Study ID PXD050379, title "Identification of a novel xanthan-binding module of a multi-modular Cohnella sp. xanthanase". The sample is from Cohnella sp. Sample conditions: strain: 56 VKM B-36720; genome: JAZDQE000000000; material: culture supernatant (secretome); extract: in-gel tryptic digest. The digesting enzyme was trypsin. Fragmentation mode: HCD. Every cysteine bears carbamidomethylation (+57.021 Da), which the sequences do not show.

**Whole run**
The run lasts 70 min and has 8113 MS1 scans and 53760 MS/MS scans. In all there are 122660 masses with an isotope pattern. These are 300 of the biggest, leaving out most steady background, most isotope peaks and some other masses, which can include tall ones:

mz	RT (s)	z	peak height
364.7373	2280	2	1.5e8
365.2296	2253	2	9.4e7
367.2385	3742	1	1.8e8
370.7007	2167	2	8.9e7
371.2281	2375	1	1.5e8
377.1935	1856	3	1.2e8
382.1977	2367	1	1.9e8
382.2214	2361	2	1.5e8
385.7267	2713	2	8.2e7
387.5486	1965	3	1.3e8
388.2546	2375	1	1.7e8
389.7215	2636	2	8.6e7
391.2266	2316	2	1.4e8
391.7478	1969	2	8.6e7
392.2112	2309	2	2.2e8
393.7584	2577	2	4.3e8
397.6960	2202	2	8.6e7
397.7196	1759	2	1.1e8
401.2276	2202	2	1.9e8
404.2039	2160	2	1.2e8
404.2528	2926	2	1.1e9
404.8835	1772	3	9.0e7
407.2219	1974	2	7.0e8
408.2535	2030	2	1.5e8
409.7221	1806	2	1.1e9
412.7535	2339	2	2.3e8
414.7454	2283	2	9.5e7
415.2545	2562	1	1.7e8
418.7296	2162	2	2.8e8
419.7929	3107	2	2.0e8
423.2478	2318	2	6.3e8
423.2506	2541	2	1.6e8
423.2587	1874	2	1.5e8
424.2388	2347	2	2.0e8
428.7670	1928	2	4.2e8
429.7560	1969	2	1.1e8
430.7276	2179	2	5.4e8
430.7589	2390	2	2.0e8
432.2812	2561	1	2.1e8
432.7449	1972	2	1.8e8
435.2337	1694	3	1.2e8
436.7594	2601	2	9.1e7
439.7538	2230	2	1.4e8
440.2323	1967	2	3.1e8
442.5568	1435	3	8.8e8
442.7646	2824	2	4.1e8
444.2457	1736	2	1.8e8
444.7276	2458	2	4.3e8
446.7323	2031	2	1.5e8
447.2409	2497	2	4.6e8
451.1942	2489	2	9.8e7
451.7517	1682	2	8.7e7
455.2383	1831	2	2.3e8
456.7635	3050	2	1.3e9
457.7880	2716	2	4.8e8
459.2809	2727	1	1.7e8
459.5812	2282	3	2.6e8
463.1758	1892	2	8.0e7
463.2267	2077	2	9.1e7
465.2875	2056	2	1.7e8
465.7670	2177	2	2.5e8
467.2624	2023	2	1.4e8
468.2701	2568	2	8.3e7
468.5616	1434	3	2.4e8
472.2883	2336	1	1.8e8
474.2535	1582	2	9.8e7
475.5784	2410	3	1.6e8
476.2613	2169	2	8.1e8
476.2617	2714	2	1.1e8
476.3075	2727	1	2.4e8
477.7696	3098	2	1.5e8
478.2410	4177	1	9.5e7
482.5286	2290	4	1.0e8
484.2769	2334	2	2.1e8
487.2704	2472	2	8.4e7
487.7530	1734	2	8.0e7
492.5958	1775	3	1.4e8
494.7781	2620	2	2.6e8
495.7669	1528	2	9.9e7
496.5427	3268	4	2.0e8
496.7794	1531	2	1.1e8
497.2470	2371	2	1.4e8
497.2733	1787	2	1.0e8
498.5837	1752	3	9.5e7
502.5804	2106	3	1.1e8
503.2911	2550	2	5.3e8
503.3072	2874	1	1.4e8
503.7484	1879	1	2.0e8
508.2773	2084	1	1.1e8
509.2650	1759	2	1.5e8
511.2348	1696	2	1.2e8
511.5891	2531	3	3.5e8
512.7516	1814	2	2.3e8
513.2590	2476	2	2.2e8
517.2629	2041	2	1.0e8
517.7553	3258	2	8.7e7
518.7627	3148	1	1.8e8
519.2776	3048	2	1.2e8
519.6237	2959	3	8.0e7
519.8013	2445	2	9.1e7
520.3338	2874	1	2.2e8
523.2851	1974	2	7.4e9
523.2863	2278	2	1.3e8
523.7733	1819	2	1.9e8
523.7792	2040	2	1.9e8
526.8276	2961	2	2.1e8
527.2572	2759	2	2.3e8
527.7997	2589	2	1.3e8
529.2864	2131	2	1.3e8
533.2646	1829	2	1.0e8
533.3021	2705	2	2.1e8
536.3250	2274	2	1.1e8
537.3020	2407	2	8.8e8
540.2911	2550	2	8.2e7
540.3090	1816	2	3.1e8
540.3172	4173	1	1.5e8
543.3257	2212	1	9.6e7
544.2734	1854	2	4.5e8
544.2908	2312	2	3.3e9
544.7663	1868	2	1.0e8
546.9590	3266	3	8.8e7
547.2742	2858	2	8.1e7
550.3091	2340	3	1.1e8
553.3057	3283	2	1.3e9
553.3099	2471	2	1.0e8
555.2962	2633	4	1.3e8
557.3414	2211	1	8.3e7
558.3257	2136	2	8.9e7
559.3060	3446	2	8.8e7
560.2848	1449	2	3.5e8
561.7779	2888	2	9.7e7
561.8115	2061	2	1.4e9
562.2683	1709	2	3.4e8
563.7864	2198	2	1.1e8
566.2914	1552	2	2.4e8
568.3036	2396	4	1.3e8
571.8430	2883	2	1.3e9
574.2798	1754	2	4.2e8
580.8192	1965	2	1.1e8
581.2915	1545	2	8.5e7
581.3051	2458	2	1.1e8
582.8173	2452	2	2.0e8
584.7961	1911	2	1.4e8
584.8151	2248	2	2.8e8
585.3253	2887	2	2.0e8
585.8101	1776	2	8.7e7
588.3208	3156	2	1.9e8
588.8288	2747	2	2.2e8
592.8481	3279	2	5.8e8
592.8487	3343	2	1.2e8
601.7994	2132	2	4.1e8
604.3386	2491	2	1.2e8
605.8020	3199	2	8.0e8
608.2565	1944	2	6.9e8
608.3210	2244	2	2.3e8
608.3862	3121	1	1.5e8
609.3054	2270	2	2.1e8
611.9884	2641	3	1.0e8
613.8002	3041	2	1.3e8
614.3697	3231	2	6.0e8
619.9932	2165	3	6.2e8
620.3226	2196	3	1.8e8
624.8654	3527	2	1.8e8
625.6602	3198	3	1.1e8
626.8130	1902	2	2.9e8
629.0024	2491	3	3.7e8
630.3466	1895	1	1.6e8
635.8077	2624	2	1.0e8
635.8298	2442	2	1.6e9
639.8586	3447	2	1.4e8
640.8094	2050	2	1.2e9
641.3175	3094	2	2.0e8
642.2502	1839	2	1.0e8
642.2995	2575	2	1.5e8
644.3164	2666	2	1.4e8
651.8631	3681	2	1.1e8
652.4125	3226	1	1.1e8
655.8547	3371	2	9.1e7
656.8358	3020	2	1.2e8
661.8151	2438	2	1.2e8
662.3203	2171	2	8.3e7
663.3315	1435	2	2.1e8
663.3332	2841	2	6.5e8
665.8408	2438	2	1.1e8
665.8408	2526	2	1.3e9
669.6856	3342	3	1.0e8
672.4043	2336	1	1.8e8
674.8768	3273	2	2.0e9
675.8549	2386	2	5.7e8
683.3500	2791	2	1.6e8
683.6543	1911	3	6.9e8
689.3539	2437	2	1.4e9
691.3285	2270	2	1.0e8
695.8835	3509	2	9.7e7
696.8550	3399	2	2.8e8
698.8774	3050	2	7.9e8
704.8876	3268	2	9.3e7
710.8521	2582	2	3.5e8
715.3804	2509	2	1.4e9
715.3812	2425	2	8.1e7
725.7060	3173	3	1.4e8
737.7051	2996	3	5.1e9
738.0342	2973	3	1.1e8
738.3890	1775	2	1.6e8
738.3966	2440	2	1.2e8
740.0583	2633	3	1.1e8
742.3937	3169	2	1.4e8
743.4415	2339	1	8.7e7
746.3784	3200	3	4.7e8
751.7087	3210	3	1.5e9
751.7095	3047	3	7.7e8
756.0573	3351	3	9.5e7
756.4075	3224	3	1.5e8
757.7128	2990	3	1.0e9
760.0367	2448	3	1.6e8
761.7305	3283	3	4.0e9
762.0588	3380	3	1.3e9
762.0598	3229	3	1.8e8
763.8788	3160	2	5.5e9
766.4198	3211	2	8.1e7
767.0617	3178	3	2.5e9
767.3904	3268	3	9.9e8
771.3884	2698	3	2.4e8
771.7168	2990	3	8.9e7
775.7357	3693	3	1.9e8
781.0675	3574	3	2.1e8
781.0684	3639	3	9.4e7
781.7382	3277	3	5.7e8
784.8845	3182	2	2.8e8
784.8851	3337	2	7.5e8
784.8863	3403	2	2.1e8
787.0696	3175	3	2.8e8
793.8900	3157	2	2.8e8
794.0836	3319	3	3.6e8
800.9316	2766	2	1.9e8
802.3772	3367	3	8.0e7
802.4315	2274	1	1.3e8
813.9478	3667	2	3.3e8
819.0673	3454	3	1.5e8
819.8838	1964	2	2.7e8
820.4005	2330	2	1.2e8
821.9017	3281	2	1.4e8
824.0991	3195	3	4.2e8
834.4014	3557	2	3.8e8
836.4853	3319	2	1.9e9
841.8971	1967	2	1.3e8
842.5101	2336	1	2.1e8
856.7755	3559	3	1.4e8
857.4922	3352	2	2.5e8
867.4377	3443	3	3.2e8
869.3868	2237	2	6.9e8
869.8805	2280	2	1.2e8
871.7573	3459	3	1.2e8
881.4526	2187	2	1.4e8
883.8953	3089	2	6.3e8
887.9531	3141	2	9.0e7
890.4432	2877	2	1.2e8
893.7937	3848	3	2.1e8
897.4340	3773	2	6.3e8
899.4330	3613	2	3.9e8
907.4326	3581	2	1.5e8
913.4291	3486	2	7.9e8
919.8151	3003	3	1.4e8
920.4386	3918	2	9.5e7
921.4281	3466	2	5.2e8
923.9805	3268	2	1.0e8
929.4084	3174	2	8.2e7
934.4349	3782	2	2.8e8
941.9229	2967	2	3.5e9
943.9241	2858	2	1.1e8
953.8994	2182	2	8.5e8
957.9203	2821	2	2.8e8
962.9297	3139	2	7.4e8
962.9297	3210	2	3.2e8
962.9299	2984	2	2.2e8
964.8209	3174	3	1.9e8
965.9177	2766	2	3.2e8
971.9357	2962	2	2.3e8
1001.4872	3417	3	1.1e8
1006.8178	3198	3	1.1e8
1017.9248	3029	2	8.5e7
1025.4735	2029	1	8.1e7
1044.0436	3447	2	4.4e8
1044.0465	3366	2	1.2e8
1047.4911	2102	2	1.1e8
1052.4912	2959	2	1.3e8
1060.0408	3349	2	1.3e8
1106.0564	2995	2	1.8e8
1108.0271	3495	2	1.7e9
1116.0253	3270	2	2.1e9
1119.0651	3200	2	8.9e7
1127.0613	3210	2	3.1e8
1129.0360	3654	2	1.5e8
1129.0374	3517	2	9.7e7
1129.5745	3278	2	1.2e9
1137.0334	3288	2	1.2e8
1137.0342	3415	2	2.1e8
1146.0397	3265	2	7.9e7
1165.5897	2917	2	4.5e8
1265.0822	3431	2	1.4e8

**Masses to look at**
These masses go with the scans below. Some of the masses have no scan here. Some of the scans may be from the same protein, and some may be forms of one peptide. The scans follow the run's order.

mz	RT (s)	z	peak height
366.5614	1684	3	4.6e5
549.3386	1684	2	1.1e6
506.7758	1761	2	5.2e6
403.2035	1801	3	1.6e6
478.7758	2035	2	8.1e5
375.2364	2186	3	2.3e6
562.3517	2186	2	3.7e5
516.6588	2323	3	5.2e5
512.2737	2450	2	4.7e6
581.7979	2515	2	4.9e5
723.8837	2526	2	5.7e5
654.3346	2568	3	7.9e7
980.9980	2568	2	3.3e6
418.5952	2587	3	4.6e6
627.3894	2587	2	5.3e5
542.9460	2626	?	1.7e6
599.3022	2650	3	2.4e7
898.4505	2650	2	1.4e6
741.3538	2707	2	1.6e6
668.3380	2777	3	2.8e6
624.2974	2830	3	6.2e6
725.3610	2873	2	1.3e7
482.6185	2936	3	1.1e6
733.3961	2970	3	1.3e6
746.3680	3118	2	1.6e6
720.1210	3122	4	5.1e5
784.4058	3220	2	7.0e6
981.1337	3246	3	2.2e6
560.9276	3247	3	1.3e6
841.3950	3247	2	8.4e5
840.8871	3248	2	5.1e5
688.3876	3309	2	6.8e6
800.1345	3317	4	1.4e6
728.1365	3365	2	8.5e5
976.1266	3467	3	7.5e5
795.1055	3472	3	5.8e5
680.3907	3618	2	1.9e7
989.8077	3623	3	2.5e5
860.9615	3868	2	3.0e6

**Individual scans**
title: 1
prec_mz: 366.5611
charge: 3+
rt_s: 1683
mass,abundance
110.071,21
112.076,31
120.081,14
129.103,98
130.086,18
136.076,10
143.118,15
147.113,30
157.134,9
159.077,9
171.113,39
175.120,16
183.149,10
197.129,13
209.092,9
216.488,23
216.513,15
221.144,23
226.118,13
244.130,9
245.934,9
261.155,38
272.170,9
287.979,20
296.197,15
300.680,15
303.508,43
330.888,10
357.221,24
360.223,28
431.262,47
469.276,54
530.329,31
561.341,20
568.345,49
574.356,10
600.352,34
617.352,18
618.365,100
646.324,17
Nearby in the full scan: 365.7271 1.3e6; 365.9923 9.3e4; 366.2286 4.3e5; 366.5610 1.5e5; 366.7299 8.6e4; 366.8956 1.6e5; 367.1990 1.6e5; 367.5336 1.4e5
Fragment ions: 129.103 [y1-H2O]; 130.086 [y1-NH3]; 147.113 [y1]; 244.130 [y2-NH3]; 261.155 [y2]; 296.197 [int PVV]; 360.223 [y3]; 431.262 [y4]; 469.276 [b5]; 530.329 [y5]; 568.345 [b6]
First choice: SGKPVVVAVNK
Est. probability: 99%
Alternatives: none found
From: GTPase Der (der, A0ABT6THY6, Cohnella hashimotonis)

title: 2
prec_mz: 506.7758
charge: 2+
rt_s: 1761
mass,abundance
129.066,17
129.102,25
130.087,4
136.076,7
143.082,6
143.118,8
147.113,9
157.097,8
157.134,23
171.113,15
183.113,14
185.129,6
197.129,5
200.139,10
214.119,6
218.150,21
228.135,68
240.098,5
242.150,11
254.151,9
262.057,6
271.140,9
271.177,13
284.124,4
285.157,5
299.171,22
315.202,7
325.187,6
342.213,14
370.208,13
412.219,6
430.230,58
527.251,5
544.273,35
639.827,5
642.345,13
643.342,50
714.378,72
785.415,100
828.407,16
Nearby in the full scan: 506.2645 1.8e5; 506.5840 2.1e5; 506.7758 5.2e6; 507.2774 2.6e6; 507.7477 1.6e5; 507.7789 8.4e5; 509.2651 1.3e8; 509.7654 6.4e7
Fragment ions: 129.066 [b2]; 129.102 [y1-H2O]; 130.087 [y1-NH3]; 143.082 [int AA]; 143.118 [int VA-CO]; 147.113 [y1]; 157.097 [int GV]; 171.113 [int VA]; 200.139 [a3]; 214.119 [int VN]; 218.150 [y2]; 228.135 [b3]; 242.150 [int VAA]; 271.177 [a4]; 284.124 [int PDA]; 285.157 [int AVN]; 299.171 [b4]; 342.213 [a5]; 370.208 [b5]; 412.219 [y4-H2O]; 430.230 [y4]; 527.251 [y5-NH3]; 544.273 [y5]; 643.342 [y6]; 714.378 [y7]; 785.415 [y8]
First choice: AGVAAVNPDAK
Est. probability: 99%
Alternatives: none found
From: a variant or close relative of BMP family ABC transporter substrate-binding protein (KB449_10020, A0ABT6TEX5, Cohnella hashimotonis)

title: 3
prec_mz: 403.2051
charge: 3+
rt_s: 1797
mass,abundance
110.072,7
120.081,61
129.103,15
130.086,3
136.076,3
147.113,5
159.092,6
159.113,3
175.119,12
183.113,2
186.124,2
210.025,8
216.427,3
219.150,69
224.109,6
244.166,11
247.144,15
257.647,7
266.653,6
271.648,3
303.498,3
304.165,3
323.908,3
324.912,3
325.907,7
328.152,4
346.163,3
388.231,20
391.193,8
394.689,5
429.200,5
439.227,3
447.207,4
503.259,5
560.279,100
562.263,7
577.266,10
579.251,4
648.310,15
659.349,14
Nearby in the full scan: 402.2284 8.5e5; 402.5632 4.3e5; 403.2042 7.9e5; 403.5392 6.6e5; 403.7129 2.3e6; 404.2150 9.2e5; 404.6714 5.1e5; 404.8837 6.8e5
Fragment ions: 110.072 [imm H]; 159.092 [imm W]; 175.119 [y1]; 224.109 [b4++]; 271.648 [b5-H2O++]; 304.165 [y2]; 328.152 [b3-H2O]; 346.163 [b3]; 391.193 [y3]; 429.200 [b4-H2O]; 447.207 [b4]; 577.266 [y4]; 648.310 [y5]
First choice: HAHTLAWSER
Est. probability: 99%
Alternatives: none found
From: NAD(P)H-dependent oxidoreductase (KB449_28545, A0ABT6TQ89, Cohnella hashimotonis)

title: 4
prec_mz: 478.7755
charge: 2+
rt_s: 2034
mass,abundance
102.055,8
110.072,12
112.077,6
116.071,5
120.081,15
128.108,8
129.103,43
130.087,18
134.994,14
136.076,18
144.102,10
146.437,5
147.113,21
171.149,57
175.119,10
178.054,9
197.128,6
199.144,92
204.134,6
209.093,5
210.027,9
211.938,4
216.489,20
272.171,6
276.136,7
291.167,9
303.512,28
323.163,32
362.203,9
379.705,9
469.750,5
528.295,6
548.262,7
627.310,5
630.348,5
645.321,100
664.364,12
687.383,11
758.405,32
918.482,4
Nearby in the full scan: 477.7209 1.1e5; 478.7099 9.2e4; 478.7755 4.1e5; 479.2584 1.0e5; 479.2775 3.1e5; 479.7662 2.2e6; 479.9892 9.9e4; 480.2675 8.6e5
Fragment ions: 129.103 [y1-H2O]; 130.087 [y1-NH3]; 147.113 [y1]; 171.149 [a2]; 199.144 [b2]; 204.134 [y2]; 291.167 [y3]; 323.163 [y7++]; 362.203 [y4]; 379.705 [y8++]; 548.262 [y6]; 627.310 [y7-H2O]; 645.321 [y7]; 758.405 [y8]
First choice: VVIPADASGK
Est. probability: 99%
Alternatives: none found
From: InlB B-repeat-containing protein (KB449_32020, A0ABT6TTI6, Cohnella hashimotonis)

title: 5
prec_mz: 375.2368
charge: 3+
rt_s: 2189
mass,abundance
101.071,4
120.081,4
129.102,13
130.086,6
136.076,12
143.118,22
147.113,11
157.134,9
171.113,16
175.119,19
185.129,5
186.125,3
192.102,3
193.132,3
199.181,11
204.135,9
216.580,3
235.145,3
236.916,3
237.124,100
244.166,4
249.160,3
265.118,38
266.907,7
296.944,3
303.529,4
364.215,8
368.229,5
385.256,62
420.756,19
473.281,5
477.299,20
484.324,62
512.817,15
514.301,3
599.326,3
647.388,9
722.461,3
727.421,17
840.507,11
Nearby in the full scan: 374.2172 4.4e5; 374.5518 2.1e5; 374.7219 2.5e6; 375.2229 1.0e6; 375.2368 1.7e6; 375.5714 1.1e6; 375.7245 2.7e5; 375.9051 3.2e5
Fragment ions: 129.102 [y1-H2O]; 130.086 [y1-NH3]; 143.118 [a2]; 147.113 [y1]; 171.113 [b2]; 186.125 [y2-H2O]; 204.135 [y2]; 364.215 [y7++]; 420.756 [y8++]; 477.299 [y9++]; 512.817 [y10++]; 514.301 [y5]; 727.421 [y7]; 840.507 [y8]
First choice: VALIGRPNVGK
Est. probability: 99%
Alternatives: none found
From: GTPase Der (der, A0ABT6THY6, Cohnella hashimotonis)

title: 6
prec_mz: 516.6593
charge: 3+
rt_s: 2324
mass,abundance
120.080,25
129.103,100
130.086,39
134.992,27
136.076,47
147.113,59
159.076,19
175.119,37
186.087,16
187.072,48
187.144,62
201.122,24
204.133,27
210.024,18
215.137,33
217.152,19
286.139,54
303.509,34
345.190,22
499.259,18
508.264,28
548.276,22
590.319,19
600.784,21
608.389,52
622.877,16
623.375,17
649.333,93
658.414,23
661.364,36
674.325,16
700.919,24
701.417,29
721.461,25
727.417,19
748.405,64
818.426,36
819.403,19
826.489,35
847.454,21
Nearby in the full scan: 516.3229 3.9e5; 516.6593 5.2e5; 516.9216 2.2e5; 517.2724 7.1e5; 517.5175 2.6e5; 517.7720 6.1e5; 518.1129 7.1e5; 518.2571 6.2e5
Fragment ions: 129.103 [y1-H2O]; 130.086 [y1-NH3]; 147.113 [y1]; 204.133 [y2]; 608.389 [b6]; 622.877 [b12++]; 623.375 [b12++ iso1]; 700.919 [b14++]; 701.417 [b14++ iso1]; 721.461 [b7]; 727.417 [y7]; 826.489 [y8]
First choice: ARPVIAIVGRPNVGK selected as M+1
Est. probability: 90%
Alternatives: none found
From: GTPase Der (der, A0ABT6THY6, Cohnella hashimotonis)

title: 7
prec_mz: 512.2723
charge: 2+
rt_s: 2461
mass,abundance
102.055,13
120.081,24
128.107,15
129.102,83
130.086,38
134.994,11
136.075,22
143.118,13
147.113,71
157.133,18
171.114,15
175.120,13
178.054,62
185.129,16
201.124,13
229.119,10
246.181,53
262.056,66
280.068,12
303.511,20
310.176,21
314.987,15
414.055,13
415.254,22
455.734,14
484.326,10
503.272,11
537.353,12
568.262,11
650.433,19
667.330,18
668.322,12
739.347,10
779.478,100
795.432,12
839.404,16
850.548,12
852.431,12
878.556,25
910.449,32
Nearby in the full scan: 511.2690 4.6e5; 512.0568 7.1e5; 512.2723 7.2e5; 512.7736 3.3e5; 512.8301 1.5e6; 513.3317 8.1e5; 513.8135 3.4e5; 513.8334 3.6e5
Fragment ions: 102.055 [imm E]; 129.102 [y1-H2O]; 130.086 [y1-NH3]; 136.075 [imm Y]; 147.113 [y1]; 201.124 [a2]; 229.119 [b2]; 310.176 [y2]; 455.734 [y7++]; 503.272 [p-H2O++]; 568.262 [y4]; 667.330 [y5]; 795.432 [y6]; 910.449 [y7]
First choice: LDKVEEYK
Est. probability: 99%
Alternatives: none found
From: a variant or close relative of BMP family ABC transporter substrate-binding protein (KB449_10020, A0ABT6TEX5, Cohnella hashimotonis)

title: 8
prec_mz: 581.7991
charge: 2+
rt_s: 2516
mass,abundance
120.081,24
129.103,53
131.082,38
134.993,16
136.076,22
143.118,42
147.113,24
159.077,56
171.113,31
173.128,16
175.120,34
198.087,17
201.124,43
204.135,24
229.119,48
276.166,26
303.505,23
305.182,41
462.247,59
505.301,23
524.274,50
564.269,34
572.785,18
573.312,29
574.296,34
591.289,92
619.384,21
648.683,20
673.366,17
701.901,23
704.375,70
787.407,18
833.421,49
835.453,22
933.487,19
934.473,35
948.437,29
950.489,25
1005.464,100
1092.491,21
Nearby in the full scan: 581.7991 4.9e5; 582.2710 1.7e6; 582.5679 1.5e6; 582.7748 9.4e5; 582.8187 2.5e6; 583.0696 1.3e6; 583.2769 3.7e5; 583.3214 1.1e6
Fragment ions: 120.081 [imm F]; 175.120 [y1]; 201.124 [a2]; 229.119 [b2]; 574.296 [y5]; 673.366 [y6]; 787.407 [y7]; 934.473 [y8]
First choice: VEFNVVQGN[+0.9840]R
Est. probability: 60%
Alternatives: VEFNVVQ[+0.9840]GNR, probability 35%
Localization is not certain.
From: Cold-shock protein (KB449_26725, A0ABT6TNZ9, Cohnella hashimotonis)

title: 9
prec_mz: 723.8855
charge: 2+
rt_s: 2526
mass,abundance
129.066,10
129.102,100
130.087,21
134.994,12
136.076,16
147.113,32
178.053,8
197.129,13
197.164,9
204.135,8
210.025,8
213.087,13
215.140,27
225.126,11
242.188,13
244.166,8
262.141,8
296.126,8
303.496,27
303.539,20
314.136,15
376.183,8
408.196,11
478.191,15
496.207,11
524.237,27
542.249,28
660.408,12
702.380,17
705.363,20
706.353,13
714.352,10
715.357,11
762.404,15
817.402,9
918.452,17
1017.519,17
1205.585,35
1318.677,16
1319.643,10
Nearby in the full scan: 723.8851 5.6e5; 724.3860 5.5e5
Fragment ions: 129.102 [y1-H2O]; 130.087 [y1-NH3]; 147.113 [y1]; 242.188 [b2]; 262.141 [y2]; 376.183 [y3]; 702.380 [y7]; 817.402 [y8]; 918.452 [y9]; 1017.519 [y10]; 1205.585 [y12]
First choice: K[+14.0157]VGMVTDLGGVNDK
Est. probability: 35%
Alternatives: none found
From: BMP family ABC transporter substrate-binding protein (KB449_10020, A0ABT6TEX5, Cohnella hashimotonis), if the peptide is right

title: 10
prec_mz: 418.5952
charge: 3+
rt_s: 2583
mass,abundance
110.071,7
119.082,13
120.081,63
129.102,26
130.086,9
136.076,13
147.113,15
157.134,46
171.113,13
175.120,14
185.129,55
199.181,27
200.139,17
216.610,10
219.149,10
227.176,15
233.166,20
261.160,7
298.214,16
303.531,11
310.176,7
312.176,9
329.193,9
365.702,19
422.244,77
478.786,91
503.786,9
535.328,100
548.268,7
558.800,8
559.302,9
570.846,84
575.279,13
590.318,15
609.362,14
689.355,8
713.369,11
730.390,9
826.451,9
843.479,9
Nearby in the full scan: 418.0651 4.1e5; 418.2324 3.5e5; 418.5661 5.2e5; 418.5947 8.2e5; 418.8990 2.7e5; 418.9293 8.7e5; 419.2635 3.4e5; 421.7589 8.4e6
Fragment ions: 157.134 [a2]; 171.113 [int IG]; 175.120 [y1]; 185.129 [b2]; 199.181 [int II-CO]; 227.176 [int II]; 298.214 [b3]; 329.193 [y3]; 365.702 [y7++]; 422.244 [y8++]; 478.786 [y9++]; 535.328 [y10++]; 570.846 [y11++]; 713.369 [y7-NH3]; 730.390 [y7]; 826.451 [y8-NH3]; 843.479 [y8]
First choice: IAIIIGSTRPGR
Est. probability: 99%
Alternatives: none found
From: NAD(P)H-dependent oxidoreductase (KB449_28545, A0ABT6TQ89, Cohnella hashimotonis)

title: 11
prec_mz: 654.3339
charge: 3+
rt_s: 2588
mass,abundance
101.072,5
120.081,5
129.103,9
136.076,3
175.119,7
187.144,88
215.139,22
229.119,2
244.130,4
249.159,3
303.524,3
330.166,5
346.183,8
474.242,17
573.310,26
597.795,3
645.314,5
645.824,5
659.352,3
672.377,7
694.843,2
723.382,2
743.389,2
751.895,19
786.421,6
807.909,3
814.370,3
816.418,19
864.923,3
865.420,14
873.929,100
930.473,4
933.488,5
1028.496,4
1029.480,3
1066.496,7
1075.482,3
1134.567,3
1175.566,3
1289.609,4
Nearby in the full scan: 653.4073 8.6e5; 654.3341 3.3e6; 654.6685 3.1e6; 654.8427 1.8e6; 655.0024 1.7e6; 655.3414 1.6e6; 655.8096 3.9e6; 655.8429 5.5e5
Fragment ions: 101.072 [imm Q]; 120.081 [imm F]; 175.119 [y1]; 187.144 [a2]; 215.139 [b2]; 229.119 [int LD]; 330.166 [b3]; 346.183 [y3]; 474.242 [y4]; 573.310 [y5]; 645.314 [b11++]; 659.352 [y11++]; 672.377 [y6]; 694.843 [b12++]; 723.382 [y12++]; 743.389 [y13-NH3++]; 751.895 [y13++]; 786.421 [y7]; 807.909 [y14-NH3++]; 816.418 [y14++]; 864.923 [y15-H2O++]; 865.420 [y15-NH3++]; 873.929 [y15++]; 930.473 [y16++]; 933.488 [y8]; 1028.496 [b9]; 1175.566 [b10]; 1289.609 [b11]
First choice: TLDEGQRVEFNVVQGNR
Est. probability: 99%
Alternatives: none found
From: Cold-shock protein (KB449_26725, A0ABT6TNZ9, Cohnella hashimotonis)

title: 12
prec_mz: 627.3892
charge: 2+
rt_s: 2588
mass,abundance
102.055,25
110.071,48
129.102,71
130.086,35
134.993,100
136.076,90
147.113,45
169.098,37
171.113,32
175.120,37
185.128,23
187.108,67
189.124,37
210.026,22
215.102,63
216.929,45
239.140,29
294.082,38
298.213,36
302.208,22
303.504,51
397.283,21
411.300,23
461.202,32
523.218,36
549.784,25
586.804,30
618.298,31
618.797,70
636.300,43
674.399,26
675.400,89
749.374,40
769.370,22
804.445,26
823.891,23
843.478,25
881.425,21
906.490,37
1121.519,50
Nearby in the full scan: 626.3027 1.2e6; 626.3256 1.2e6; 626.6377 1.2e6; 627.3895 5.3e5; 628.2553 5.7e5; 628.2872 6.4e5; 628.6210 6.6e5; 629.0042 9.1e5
The same neutral mass as scan 10, at another charge and at about the same time. Recurring here: scan 10's b2, b3, y1 and y8.
Fragment ions: 175.120 [y1]; 185.128 [b2]; 298.213 [b3]; 411.300 [b4]; 843.478 [y8]
First choice: IAIIIGSTRPGR
Est. probability: 90%
Alternatives: none found
From: NAD(P)H-dependent oxidoreductase (KB449_28545, A0ABT6TQ89, Cohnella hashimotonis)

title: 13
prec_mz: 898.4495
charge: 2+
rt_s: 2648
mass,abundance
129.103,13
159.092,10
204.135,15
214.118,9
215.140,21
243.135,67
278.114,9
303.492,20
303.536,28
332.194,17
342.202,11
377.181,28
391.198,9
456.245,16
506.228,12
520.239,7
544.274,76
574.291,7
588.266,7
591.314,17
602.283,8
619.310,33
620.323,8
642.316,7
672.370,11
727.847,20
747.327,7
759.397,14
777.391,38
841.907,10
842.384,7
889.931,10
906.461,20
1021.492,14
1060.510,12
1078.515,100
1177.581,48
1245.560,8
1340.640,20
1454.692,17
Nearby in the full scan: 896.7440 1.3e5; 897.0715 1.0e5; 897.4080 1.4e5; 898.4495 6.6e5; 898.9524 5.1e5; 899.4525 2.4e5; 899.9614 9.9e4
Fragment ions: 129.103 [y1-H2O]; 204.135 [y2]; 214.118 [int VN]; 215.140 [a2]; 243.135 [b2]; 278.114 [int NY]; 332.194 [y3]; 342.202 [b3]; 377.181 [int VNY]; 456.245 [b4]; 506.228 [int EVNY]; 544.274 [y5]; 591.314 [a5]; 602.283 [b5-NH3]; 619.310 [b5]; 672.370 [y6]; 727.847 [y13++]; 759.397 [y7]; 777.391 [y14++]; 841.907 [y15++]; 889.931 [p-NH3++]; 906.461 [y8]; 1021.492 [y9]; 1060.510 [y10-H2O]; 1078.515 [y10]; 1177.581 [y11]; 1340.640 [y12]; 1454.692 [y13]
First choice: IEVNYVGDFSKPDQGK
Est. probability: 99%
Alternatives: none found
From: BMP family ABC transporter substrate-binding protein (KB449_10020, A0ABT6TEX5, Cohnella hashimotonis)

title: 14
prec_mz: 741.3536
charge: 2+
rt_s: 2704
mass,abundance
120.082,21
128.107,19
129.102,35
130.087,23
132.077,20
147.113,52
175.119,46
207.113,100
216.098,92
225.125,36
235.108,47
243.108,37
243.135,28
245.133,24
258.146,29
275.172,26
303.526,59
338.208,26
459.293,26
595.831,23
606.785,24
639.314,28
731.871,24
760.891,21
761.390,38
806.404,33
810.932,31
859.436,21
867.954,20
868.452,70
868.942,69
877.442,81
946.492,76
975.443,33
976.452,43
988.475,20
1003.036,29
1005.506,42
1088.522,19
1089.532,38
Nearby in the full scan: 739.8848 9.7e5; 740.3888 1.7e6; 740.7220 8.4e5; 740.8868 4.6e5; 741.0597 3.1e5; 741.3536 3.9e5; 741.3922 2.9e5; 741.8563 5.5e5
Fragment ions: 120.082 [imm F]; 129.102 [y1-H2O]; 130.087 [y1-NH3]; 147.113 [y1]; 207.113 [a2]; 235.108 [b2]; 258.146 [y2-NH3]; 275.172 [y2]; 459.293 [y4]; 806.404 [y6]; 859.436 [y7-H2O]; 877.442 [y7]; 988.475 [y8-NH3]; 1005.506 [y8]
First choice: SFNQQAW[+31.9898]EALQK
Est. probability: 90%
Alternatives: none found
From: BMP family ABC transporter substrate-binding protein (KB449_10020, A0ABT6TEX5, Cohnella hashimotonis)

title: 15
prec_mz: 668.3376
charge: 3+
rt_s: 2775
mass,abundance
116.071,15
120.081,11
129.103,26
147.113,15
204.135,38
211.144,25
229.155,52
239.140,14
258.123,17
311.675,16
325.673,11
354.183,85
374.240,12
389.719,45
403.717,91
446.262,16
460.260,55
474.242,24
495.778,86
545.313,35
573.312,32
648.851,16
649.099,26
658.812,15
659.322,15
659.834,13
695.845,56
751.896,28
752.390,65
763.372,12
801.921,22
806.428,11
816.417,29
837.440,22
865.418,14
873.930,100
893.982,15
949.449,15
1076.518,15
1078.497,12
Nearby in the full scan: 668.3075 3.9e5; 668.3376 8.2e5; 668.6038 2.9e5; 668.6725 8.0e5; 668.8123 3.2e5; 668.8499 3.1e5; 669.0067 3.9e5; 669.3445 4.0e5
Fragment ions: 116.071 [a1]; 120.081 [imm F]; 229.155 [a2]; 239.140 [b2-H2O]; 460.260 [int FNVV]; 474.242 [y4]; 573.312 [y5]; 751.896 [y13++]; 816.417 [y14++]; 865.418 [y15-NH3++]; 873.930 [y15++]
First choice: [+42.0106]-TLDEGQRVEFNVVQGNR
Est. probability: 40%
Alternatives: none found
From: Cold-shock protein (KB449_26725, A0ABT6TNZ9, Cohnella hashimotonis), if the peptide is right

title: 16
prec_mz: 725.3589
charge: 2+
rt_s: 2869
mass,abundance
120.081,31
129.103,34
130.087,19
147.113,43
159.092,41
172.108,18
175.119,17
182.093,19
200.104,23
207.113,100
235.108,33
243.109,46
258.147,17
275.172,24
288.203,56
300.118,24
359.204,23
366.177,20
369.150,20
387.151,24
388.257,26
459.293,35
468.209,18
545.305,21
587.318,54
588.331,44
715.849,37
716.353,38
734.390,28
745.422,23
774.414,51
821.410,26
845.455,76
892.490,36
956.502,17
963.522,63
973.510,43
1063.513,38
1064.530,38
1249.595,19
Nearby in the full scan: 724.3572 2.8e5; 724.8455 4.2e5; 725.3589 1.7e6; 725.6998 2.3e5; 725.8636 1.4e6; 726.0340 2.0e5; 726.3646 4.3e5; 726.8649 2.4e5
Relative to scan 14, the neutral mass is about 31.99 Da lighter. The peaks in common include that scan's b2, y1, y2 and y4. Moved by the same mass: scan 14's y6 to 774.414, y7 to 845.455, y8 to 973.510.
Fragment ions: 120.081 [imm F]; 129.103 [y1-H2O]; 130.087 [y1-NH3]; 147.113 [y1]; 159.092 [imm W]; 172.108 [int QA-CO]; 200.104 [int QA]; 207.113 [a2]; 235.108 [b2]; 243.109 [int NQ]; 258.147 [y2-NH3]; 275.172 [y2]; 388.257 [y3]; 459.293 [y4]; 588.331 [y5]; 716.353 [p-H2O++]; 774.414 [y6]; 845.455 [y7]; 973.510 [y8]
First choice: SFNQQAWEALQK
Est. probability: 99%
Alternatives: none found
From: BMP family ABC transporter substrate-binding protein (KB449_10020, A0ABT6TEX5, Cohnella hashimotonis)

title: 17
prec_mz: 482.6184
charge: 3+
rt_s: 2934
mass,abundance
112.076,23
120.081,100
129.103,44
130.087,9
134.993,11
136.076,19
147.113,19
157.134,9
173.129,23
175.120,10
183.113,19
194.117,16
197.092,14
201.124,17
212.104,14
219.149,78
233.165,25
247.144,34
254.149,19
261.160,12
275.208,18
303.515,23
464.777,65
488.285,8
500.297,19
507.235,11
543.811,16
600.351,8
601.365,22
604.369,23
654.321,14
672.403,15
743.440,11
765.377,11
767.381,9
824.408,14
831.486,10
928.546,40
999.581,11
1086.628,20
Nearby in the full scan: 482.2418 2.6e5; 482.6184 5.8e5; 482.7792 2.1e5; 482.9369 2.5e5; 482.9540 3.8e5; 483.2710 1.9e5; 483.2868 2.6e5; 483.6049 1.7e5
Fragment ions: 120.081 [imm F]; 129.103 [y1-H2O]; 130.087 [y1-NH3]; 147.113 [y1]; 173.129 [int LS-CO]; 183.113 [int LS-H2O]; 201.124 [int LS]; 212.104 [int PN]; 219.149 [a2]; 233.165 [int FL-CO]; 247.144 [b2]; 261.160 [int FL]; 275.208 [y2]; 464.777 [y8++]; 500.297 [y9++]; 543.811 [y10++]; 600.351 [y11++]; 604.369 [y5]; 831.486 [y7]; 928.546 [y8]; 999.581 [y9]; 1086.628 [y10]
First choice: VFLSAPNITLDKK
Est. probability: 99%
Alternatives: none found
From: ATP synthase subunit delta (atpH, A0ABT6TWB9, Cohnella hashimotonis)

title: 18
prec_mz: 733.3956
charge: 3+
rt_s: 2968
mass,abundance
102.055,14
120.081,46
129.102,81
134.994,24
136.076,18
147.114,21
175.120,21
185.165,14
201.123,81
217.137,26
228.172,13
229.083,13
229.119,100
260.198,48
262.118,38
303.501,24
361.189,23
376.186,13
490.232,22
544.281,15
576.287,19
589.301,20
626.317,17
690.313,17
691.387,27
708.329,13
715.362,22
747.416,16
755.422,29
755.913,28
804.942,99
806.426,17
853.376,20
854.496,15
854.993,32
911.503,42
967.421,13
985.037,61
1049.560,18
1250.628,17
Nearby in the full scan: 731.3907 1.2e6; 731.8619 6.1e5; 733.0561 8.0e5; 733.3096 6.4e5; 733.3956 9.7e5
Fragment ions: 102.055 [imm E]; 120.081 [imm F]; 201.123 [a2]; 228.172 [int VK]; 229.119 [b2]; 260.198 [y2]; 262.118 [int FN]; 361.189 [int FNV]; 376.186 [b3]; 490.232 [b4]; 589.301 [b5]; 691.387 [y13++]; 755.422 [y14++]; 804.942 [y15++]; 911.503 [y17++]; 985.037 [y18++]; 1049.560 [y19++]
First choice: VEFNVVQGNRGPQAENVVKL selected as M+1
Est. probability: 90%
Alternatives: none found
From: Cold-shock protein (KB449_26725, A0ABT6TNZ9, Cohnella hashimotonis)

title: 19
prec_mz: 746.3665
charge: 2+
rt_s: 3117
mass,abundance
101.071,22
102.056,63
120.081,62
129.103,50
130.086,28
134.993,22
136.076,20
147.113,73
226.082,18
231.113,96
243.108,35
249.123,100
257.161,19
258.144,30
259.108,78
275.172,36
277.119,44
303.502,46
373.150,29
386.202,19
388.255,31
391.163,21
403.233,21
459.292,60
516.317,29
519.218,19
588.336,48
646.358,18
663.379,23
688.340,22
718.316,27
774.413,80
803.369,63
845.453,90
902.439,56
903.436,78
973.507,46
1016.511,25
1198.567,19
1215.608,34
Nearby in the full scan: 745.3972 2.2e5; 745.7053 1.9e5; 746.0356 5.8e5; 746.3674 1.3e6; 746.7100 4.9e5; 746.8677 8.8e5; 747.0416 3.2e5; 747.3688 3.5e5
Against scan 16, this peptide measures about 42.02 Da heavier. Shared peaks include scan 16's y1, y2, y3, y4, y5, y6, y7 and y8. Moved by the same mass: that scan's b2 to 277.119.
Fragment ions: 101.071 [imm Q]; 102.056 [a1]; 120.081 [imm F]; 129.103 [y1-H2O]; 130.086 [y1-NH3]; 147.113 [y1]; 243.108 [int NQ]; 249.123 [a2]; 257.161 [y2-H2O]; 258.144 [y2-NH3]; 259.108 [b2-H2O]; 275.172 [y2]; 277.119 [b2]; 373.150 [b3-H2O]; 388.255 [y3]; 391.163 [b3]; 459.292 [y4]; 519.218 [b4]; 588.336 [y5]; 718.316 [b6]; 774.413 [y6]; 845.453 [y7]; 973.507 [y8]; 1215.608 [y10]
First choice: [+42.0106]-SFNQQAWEALQK
Est. probability: 85%
Alternatives: none found
From: BMP family ABC transporter substrate-binding protein (KB449_10020, A0ABT6TEX5, Cohnella hashimotonis)

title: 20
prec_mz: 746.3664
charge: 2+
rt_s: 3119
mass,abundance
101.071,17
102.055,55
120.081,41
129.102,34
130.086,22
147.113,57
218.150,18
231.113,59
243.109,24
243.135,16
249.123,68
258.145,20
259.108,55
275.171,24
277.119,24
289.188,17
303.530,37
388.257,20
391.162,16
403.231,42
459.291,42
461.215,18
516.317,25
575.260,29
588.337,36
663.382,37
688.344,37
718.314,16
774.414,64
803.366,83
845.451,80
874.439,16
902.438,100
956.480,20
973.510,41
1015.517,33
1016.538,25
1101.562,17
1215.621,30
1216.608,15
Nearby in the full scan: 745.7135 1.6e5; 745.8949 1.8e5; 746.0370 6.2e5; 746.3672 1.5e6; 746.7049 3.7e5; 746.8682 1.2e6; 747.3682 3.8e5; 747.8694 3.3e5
Same precursor as scan 19 and at about the same time. The peaks in common include that scan's y2, y3, y4, y5, y6, y7, y8 and y10.
Fragment ions: 101.071 [imm Q]; 102.055 [a1]; 120.081 [imm F]; 129.102 [y1-H2O]; 130.086 [y1-NH3]; 147.113 [y1]; 243.109 [int NQ]; 249.123 [a2]; 258.145 [y2-NH3]; 259.108 [b2-H2O]; 275.171 [y2]; 277.119 [b2]; 388.257 [y3]; 391.162 [b3]; 459.291 [y4]; 588.337 [y5]; 718.314 [b6]; 774.414 [y6]; 845.451 [y7]; 956.480 [y8-NH3]; 973.510 [y8]; 1101.562 [y9]; 1215.621 [y10]
First choice: [+42.0106]-SFNQQAWEALQK
Est. probability: 85%
Alternatives: none found
From: BMP family ABC transporter substrate-binding protein (KB449_10020, A0ABT6TEX5, Cohnella hashimotonis)

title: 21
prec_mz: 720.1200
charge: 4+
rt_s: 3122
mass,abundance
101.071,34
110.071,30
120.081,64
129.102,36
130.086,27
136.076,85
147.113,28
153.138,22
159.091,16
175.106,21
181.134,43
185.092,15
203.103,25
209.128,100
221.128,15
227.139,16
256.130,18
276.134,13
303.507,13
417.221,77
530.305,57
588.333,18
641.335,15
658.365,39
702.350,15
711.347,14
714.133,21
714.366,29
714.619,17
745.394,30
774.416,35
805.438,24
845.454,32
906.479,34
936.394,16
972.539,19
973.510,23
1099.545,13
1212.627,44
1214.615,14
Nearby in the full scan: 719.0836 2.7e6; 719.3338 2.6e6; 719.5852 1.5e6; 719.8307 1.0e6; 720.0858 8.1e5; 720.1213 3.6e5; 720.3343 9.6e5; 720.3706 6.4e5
Fragment ions: none
First choice: unassigned

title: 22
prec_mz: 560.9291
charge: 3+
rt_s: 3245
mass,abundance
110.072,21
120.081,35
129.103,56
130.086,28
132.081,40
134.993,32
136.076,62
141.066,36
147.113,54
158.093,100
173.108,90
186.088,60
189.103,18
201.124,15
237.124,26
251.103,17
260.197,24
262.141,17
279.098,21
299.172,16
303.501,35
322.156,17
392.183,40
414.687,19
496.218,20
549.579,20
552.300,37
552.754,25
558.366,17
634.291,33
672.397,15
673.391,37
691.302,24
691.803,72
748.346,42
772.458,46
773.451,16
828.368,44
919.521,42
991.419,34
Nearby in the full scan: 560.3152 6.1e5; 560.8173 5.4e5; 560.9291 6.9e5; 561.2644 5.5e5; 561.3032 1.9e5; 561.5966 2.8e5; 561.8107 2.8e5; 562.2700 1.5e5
Fragment ions: 110.072 [imm H]; 129.103 [y1-H2O]; 130.086 [y1-NH3]; 136.076 [imm Y]; 147.113 [y1]; 158.093 [a2]; 186.088 [b2]; 251.103 [int DY-CO]; 262.141 [y2]; 279.098 [int DY]; 299.172 [b3]; 392.183 [int IDY]; 414.687 [y6++]; 496.218 [y7++]; 552.754 [y8++]; 634.291 [y9++]; 691.302 [y5]; 691.803 [y10++]; 748.346 [y11++]; 828.368 [y6]; 991.419 [y7]
First choice: NAIDYLYHEWNDK
Est. probability: 99%
Alternatives: none found
From: NAD(P)H-dependent oxidoreductase (KB449_28545, A0ABT6TQ89, Cohnella hashimotonis)

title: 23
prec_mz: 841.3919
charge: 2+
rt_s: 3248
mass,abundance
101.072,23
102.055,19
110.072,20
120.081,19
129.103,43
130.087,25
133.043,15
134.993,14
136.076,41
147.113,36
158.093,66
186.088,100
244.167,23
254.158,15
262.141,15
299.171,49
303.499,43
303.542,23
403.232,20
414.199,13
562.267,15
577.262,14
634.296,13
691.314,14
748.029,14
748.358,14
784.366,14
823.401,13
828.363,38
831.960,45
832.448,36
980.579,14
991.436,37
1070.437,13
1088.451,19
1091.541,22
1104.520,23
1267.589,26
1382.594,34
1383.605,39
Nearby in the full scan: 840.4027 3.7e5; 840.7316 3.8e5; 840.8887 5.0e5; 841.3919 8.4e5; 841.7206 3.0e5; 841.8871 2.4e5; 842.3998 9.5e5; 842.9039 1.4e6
Fragment ions: 102.055 [imm E]; 110.072 [imm H]; 129.103 [y1-H2O]; 130.087 [y1-NH3]; 136.076 [imm Y]; 147.113 [y1]; 158.093 [a2]; 186.088 [b2]; 262.141 [y2]; 299.171 [b3]; 414.199 [b4]; 562.267 [y4]; 577.262 [b5]; 634.296 [y9++]; 691.314 [y5]; 748.358 [y11++]; 828.363 [y6]; 991.436 [y7]; 1104.520 [y8]; 1267.589 [y9]; 1382.594 [y10]; 1383.605 [y10 iso1]
First choice: NAIDYLYHEWNDK selected as M+1
Est. probability: 99%
Alternatives: none found
From: NAD(P)H-dependent oxidoreductase (KB449_28545, A0ABT6TQ89, Cohnella hashimotonis)

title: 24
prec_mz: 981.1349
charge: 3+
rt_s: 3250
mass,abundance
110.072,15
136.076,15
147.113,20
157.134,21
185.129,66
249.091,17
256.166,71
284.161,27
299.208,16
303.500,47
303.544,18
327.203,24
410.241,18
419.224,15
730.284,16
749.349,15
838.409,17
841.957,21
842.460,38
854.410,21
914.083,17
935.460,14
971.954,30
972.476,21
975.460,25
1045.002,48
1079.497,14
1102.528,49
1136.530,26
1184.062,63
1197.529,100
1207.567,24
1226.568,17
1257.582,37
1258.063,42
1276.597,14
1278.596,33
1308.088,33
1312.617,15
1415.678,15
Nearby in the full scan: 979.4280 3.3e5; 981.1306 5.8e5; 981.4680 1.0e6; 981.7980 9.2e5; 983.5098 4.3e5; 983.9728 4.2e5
Fragment ions: 110.072 [imm H]; 136.076 [imm Y]; 147.113 [y1]; 157.134 [a2]; 185.129 [b2]; 249.091 [int TM[+15.9949]]; 256.166 [b3]; 299.208 [a4]; 327.203 [b4]; 410.241 [b5-H2O]; 838.409 [y17++]; 935.460 [y9]; 975.460 [p-NH3+++]; 1045.002 [y22++]; 1079.497 [y11]; 1102.528 [y23++]; 1136.530 [y12]; 1184.062 [y24++]; 1207.567 [y13]; 1257.582 [y25++]; 1278.596 [y14]; 1308.088 [y26++]; 1415.678 [y15]
First choice: LAAATM[+15.9949]YDGGADIIFHAAGGSGNGVFNEAK
Est. probability: 99%
Alternatives: none found
From: BMP family ABC transporter substrate-binding protein (KB449_10020, A0ABT6TEX5, Cohnella hashimotonis)

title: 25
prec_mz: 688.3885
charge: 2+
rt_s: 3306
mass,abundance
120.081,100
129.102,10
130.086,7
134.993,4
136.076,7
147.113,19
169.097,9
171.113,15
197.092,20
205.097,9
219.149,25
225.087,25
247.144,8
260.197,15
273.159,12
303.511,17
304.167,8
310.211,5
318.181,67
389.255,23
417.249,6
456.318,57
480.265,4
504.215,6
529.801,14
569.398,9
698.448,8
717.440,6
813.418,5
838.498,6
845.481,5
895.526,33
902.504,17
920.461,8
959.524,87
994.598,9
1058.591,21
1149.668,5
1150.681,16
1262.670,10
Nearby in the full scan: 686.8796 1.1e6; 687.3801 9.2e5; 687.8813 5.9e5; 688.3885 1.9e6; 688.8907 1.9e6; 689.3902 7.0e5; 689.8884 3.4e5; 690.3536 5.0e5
Fragment ions: 120.081 [imm F]; 129.102 [y1-H2O]; 130.086 [y1-NH3]; 147.113 [y1]; 171.113 [b2]; 205.097 [int GF]; 219.149 [int FV-CO]; 247.144 [int FV]; 260.197 [y2]; 304.167 [int GFV]; 310.211 [int LPV]; 318.181 [b3]; 389.255 [a4]; 417.249 [b4]; 456.318 [y4]; 480.265 [y9++]; 529.801 [y10++]; 569.398 [y5]; 698.448 [y6]; 845.481 [y7]; 895.526 [y9-CH4SO]; 902.504 [y8]; 920.461 [b9]; 959.524 [y9]; 994.598 [y10-CH4SO]; 1058.591 [y10]
First choice: IGFVGGM[+15.9949]ELPVIK
Est. probability: 99%
Alternatives: none found
From: BMP family ABC transporter substrate-binding protein (KB449_10020, A0ABT6TEX5, Cohnella hashimotonis)

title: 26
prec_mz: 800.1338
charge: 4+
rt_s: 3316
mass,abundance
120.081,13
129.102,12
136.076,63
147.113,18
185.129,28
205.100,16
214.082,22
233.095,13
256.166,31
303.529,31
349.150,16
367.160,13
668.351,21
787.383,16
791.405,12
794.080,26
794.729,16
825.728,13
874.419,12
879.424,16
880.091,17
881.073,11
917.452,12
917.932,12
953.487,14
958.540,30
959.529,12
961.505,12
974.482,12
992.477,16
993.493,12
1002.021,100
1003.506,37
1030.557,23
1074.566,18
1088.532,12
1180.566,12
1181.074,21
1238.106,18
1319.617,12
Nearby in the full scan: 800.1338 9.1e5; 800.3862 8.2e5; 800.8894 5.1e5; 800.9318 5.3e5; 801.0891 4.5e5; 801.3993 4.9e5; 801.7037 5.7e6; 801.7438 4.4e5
Fragment ions: 120.081 [imm F]; 136.076 [imm Y]; 185.129 [b2]; 256.166 [b3]; 879.424 [y7]; 917.932 [y18++]; 974.482 [y19++]; 1088.532 [y21++]; 1181.074 [y24++]
First choice: LAAATMYDGGADIIFHAAGGSGN[+0.9840]GVFNEAKDR
Est. probability: 40%
Alternatives: LAAATMYDGGADIIFHAAGGSGNGVFNEAKDR selected as M+1, probability 15%
The extra dalton could be deamidation or an isotope peak.
From: BMP family ABC transporter substrate-binding protein (KB449_10020, A0ABT6TEX5, Cohnella hashimotonis), if the peptide is right

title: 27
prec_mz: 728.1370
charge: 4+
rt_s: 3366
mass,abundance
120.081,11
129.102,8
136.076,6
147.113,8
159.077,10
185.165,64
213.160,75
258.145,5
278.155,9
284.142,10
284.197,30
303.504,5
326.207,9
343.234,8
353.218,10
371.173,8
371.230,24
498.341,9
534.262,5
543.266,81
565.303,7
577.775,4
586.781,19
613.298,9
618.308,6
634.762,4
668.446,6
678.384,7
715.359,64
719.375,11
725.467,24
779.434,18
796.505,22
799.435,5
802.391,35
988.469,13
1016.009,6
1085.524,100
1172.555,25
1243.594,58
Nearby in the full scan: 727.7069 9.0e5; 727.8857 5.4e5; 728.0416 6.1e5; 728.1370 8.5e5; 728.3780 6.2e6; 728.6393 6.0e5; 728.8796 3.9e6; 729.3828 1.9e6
Fragment ions: 120.081 [imm F]; 129.102 [y1-H2O]; 147.113 [y1]; 565.303 [y5]; 678.384 [y6]; 779.434 [y7]; 799.435 [b14++]; 1016.009 [b18++]
First choice: KVWVIGVDKDQSIEFGNDVTLTSMVK selected as M+1
Est. probability: 60%
Alternatives: none found
From: BMP family ABC transporter substrate-binding protein (KB449_10020, A0ABT6TEX5, Cohnella hashimotonis), if the peptide is right

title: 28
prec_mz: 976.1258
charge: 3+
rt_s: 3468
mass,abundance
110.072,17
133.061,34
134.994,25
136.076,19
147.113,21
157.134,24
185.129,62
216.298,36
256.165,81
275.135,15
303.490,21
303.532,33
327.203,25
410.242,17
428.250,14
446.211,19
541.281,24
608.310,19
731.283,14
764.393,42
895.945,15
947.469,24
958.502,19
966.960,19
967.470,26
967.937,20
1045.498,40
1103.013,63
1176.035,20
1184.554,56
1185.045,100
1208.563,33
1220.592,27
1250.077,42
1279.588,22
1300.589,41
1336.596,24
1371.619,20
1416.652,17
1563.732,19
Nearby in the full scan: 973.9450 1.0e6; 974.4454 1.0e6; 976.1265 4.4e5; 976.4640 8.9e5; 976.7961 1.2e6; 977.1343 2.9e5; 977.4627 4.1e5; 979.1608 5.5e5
Compared with scan 24, the neutral mass is about 15.03 Da lighter. The peaks in common include that scan's b2, b3, b4 and y1. Moved by the same mass, divided by the ion's charge: scan 24's y25++ to 1250.077, y26++ to 1300.589.
Fragment ions: 110.072 [imm H]; 136.076 [imm Y]; 147.113 [y1]; 157.134 [a2]; 185.129 [b2]; 256.165 [b3]; 327.203 [b4]; 410.242 [b5-H2O]; 428.250 [b5]; 541.281 [b6-H2O]; 608.310 [y5]; 764.393 [y7]; 1045.498 [y22++]; 1103.013 [y23++]; 1176.035 [y24-NH3++]; 1184.554 [y24++]; 1208.563 [y13]; 1250.077 [y25++]; 1279.588 [y14]; 1300.589 [y26++]; 1371.619 [y28++]; 1416.652 [y15]; 1563.732 [y16]
First choice: LAAATMYDGGADIIFHAAGGSGN[+0.9840]GVFNEAK
Est. probability: 85%
Alternatives: none found
From: BMP family ABC transporter substrate-binding protein (KB449_10020, A0ABT6TEX5, Cohnella hashimotonis)

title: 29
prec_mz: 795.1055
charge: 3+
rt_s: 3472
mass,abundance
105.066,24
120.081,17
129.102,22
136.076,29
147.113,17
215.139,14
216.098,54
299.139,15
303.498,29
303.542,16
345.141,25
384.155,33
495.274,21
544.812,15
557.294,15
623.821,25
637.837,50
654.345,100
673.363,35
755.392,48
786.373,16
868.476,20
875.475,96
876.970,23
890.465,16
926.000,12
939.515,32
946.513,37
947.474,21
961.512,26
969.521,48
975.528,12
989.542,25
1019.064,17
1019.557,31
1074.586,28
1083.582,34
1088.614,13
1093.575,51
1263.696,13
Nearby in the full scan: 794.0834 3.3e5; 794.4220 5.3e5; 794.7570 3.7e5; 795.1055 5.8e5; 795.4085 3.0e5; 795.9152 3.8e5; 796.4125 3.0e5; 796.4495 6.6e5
Fragment ions: 129.102 [y1-H2O]; 147.113 [y1]; 495.274 [b9++]; 544.812 [b10++]; 557.294 [y5]; 637.837 [b12++]; 654.345 [y6]; 673.363 [b13++]; 755.392 [y7]; 868.476 [y8]; 890.465 [b8]; 939.515 [y9]; 989.542 [b9]; 1088.614 [b10]
First choice: VPTHLLNDVVADAVAITPPPTDK
Est. probability: 99%
Alternatives: none found
From: GTPase Der (der, A0ABT6THY6, Cohnella hashimotonis)

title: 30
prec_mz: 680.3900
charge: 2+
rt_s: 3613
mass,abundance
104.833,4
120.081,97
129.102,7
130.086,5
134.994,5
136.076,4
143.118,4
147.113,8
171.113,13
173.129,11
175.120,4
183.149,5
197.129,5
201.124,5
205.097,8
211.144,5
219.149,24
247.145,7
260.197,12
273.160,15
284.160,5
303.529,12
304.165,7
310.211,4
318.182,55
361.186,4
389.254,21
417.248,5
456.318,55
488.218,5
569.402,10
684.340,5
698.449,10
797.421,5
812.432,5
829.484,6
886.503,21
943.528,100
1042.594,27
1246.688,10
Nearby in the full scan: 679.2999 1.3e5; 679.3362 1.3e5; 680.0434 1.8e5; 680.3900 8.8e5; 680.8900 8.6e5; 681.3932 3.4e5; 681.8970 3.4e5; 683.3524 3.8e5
Against scan 25, this peptide measures about 16.00 Da lighter. The peaks in common include that scan's b2, b3, b4, y1, y2, y4, y5 and y6. Moved by the same mass: scan 25's y7 to 829.484, y8 to 886.503, y9 to 943.528, y10 to 1042.594.
Fragment ions: 120.081 [imm F]; 129.102 [y1-H2O]; 130.086 [y1-NH3]; 143.118 [a2]; 147.113 [y1]; 171.113 [b2]; 183.149 [int LP-CO]; 197.129 [int PV]; 205.097 [int GF]; 211.144 [int LP]; 219.149 [int FV-CO]; 247.145 [int FV]; 260.197 [y2]; 304.165 [int GFV]; 310.211 [int LPV]; 318.182 [b3]; 361.186 [int GFVG]; 389.254 [a4]; 417.248 [b4]; 456.318 [y4]; 569.402 [y5]; 698.449 [y6]; 829.484 [y7]; 886.503 [y8]; 943.528 [y9]; 1042.594 [y10]; 1246.688 [y12]
First choice: IGFVGGMELPVIK
Est. probability: 99%
Alternatives: none found
From: BMP family ABC transporter substrate-binding protein (KB449_10020, A0ABT6TEX5, Cohnella hashimotonis)

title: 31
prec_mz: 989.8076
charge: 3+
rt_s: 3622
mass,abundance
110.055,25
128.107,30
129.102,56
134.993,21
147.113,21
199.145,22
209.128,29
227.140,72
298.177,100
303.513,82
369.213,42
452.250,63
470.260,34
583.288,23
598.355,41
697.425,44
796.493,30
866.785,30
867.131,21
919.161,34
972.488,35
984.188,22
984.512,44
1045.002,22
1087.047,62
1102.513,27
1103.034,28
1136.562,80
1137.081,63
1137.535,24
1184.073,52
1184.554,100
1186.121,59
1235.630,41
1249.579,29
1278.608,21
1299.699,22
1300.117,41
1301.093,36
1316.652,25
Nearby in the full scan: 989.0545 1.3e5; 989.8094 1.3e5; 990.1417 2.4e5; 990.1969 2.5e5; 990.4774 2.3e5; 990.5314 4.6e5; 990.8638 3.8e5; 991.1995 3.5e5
Fragment ions: 128.107 [a1]; 129.102 [y1-H2O]; 147.113 [y1]; 199.145 [a2]; 209.128 [b2-H2O]; 227.140 [b2]; 298.177 [b3]; 369.213 [b4]; 452.250 [b5-H2O]; 470.260 [b5]; 583.288 [b6-H2O]; 1045.002 [y22++]; 1102.513 [b23++]; 1184.073 [y24++]; 1249.579 [y25++]; 1278.608 [y14]; 1300.117 [y26++]
First choice: [+42.0106]-LAAATMYDGGADIIFHAAGGSGNGVFNEAK
Est. probability: 40%
Alternatives: none found
From: BMP family ABC transporter substrate-binding protein (KB449_10020, A0ABT6TEX5, Cohnella hashimotonis), if the peptide is right

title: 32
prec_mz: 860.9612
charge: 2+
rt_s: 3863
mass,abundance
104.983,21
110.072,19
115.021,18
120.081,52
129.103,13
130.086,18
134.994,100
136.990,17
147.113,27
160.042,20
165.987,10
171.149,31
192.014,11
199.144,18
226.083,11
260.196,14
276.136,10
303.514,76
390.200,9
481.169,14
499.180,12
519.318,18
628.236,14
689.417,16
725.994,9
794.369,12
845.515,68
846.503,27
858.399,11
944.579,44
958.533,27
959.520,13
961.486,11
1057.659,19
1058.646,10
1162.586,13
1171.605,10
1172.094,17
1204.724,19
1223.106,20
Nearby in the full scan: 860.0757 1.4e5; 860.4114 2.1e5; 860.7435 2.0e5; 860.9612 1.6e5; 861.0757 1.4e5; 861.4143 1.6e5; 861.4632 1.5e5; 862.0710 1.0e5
Fragment ions: 120.081 [imm F]; 129.103 [y1-H2O]; 130.086 [y1-NH3]; 147.113 [y1]; 226.083 [b2-H2O]; 499.180 [b5-H2O]; 519.318 [y5]; 689.417 [y7]; 845.515 [y9]; 858.399 [b8-H2O]; 944.579 [y10]; 1057.659 [y11]; 1204.724 [y12]
First choice: ENEGSFLVGVVAGLTTK
Est. probability: 90%
Alternatives: none found
From: BMP family ABC transporter substrate-binding protein (KB449_10020, A0ABT6TEX5, Cohnella hashimotonis)

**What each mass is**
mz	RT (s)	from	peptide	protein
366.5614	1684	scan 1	SGKPVVVAVNK	der
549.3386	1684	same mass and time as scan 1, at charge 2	SGKPVVVAVNK	der
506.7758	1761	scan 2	AGVAAVNPDAK	a variant or close relative of BMP family ABC transporter substrate-binding protein (A0ABT6TEX5)
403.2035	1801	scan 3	HAHTLAWSER	NAD(P)H-dependent oxidoreductase (A0ABT6TQ89)
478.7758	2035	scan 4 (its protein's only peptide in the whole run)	VVIPADASGK	InlB B-repeat-containing protein (A0ABT6TTI6) (rests on one peptide)
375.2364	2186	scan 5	VALIGRPNVGK	der
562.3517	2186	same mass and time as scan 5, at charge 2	VALIGRPNVGK	der
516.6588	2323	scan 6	ARPVIAIVGRPNVGK selected as M+1	der
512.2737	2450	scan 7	LDKVEEYK	a variant or close relative of BMP family ABC transporter substrate-binding protein (A0ABT6TEX5)
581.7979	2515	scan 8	VEFNVVQGN[+0.9840]R (site uncertain)	Cold-shock protein (A0ABT6TNZ9)
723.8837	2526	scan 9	K[+14.0157]VGMVTDLGGVNDK (only a guess)	BMP family ABC transporter substrate-binding protein (A0ABT6TEX5), if the peptide is right
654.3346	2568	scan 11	TLDEGQRVEFNVVQGNR	Cold-shock protein (A0ABT6TNZ9)
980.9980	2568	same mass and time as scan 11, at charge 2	TLDEGQRVEFNVVQGNR	Cold-shock protein (A0ABT6TNZ9)
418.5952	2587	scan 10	IAIIIGSTRPGR	NAD(P)H-dependent oxidoreductase (A0ABT6TQ89)
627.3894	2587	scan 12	IAIIIGSTRPGR	NAD(P)H-dependent oxidoreductase (A0ABT6TQ89)
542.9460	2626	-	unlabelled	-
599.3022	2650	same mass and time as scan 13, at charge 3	IEVNYVGDFSKPDQGK	BMP family ABC transporter substrate-binding protein (A0ABT6TEX5)
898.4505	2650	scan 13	IEVNYVGDFSKPDQGK	BMP family ABC transporter substrate-binding protein (A0ABT6TEX5)
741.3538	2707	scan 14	SFNQQAW[+31.9898]EALQK	BMP family ABC transporter substrate-binding protein (A0ABT6TEX5)
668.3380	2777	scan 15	[+42.0106]-TLDEGQRVEFNVVQGNR (only a guess)	Cold-shock protein (A0ABT6TNZ9), if the peptide is right
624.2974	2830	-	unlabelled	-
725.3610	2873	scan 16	SFNQQAWEALQK	BMP family ABC transporter substrate-binding protein (A0ABT6TEX5)
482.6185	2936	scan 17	VFLSAPNITLDKK	atpH
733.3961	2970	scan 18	VEFNVVQGNRGPQAENVVKL selected as M+1	Cold-shock protein (A0ABT6TNZ9)
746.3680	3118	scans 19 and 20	[+42.0106]-SFNQQAWEALQK	BMP family ABC transporter substrate-binding protein (A0ABT6TEX5)
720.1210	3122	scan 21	unlabelled	-
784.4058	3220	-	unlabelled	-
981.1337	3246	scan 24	LAAATM[+15.9949]YDGGADIIFHAAGGSGNGVFNEAK	BMP family ABC transporter substrate-binding protein (A0ABT6TEX5)
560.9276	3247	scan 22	NAIDYLYHEWNDK	NAD(P)H-dependent oxidoreductase (A0ABT6TQ89)
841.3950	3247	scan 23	NAIDYLYHEWNDK selected as M+1	NAD(P)H-dependent oxidoreductase (A0ABT6TQ89)
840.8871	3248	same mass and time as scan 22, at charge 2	NAIDYLYHEWNDK	NAD(P)H-dependent oxidoreductase (A0ABT6TQ89)
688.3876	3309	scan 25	IGFVGGM[+15.9949]ELPVIK	BMP family ABC transporter substrate-binding protein (A0ABT6TEX5)
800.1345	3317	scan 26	LAAATMYDGGADIIFHAAGGSGN[+0.9840]GVFNEAKDR (only a guess)	BMP family ABC transporter substrate-binding protein (A0ABT6TEX5), if the peptide is right
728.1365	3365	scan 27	KVWVIGVDKDQSIEFGNDVTLTSMVK selected as M+1 (uncertain)	BMP family ABC transporter substrate-binding protein (A0ABT6TEX5), if the peptide is right
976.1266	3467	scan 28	LAAATMYDGGADIIFHAAGGSGN[+0.9840]GVFNEAK	BMP family ABC transporter substrate-binding protein (A0ABT6TEX5)
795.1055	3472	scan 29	VPTHLLNDVVADAVAITPPPTDK	der
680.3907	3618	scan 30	IGFVGGMELPVIK	BMP family ABC transporter substrate-binding protein (A0ABT6TEX5)
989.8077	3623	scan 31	[+42.0106]-LAAATMYDGGADIIFHAAGGSGNGVFNEAK (only a guess)	BMP family ABC transporter substrate-binding protein (A0ABT6TEX5), if the peptide is right
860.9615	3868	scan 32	ENEGSFLVGVVAGLTTK	BMP family ABC transporter substrate-binding protein (A0ABT6TEX5)

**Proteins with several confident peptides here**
- Scans 1, 5, 6 and 29: 4 peptides of GTPase Der (der, A0ABT6THY6, Cohnella hashimotonis). These scans cover residues 2-16, 111-121, 179-189 and 355-377 of its 440 residues.
- Scans 2, 7, 13, 14, 16, 19, 20, 24, 25, 28, 30 and 32: 7 peptides of BMP family ABC transporter substrate-binding protein (KB449_10020, A0ABT6TEX5, Cohnella hashimotonis) or of its close relatives. Scans 9, 26, 27 and 31 may belong here too.
- Scans 3, 10, 12, 22 and 23: 3 peptides of NAD(P)H-dependent oxidoreductase (KB449_28545, A0ABT6TQ89, Cohnella hashimotonis). These scans cover residues 4-15, 62-71 and 95-107 of its 185 residues.
- Scans 8, 11 and 18: 3 peptides of Cold-shock protein (KB449_26725, A0ABT6TNZ9, Cohnella hashimotonis). These scans cover residues 41-67 of its 67 residues. Scan 15 may belong here too.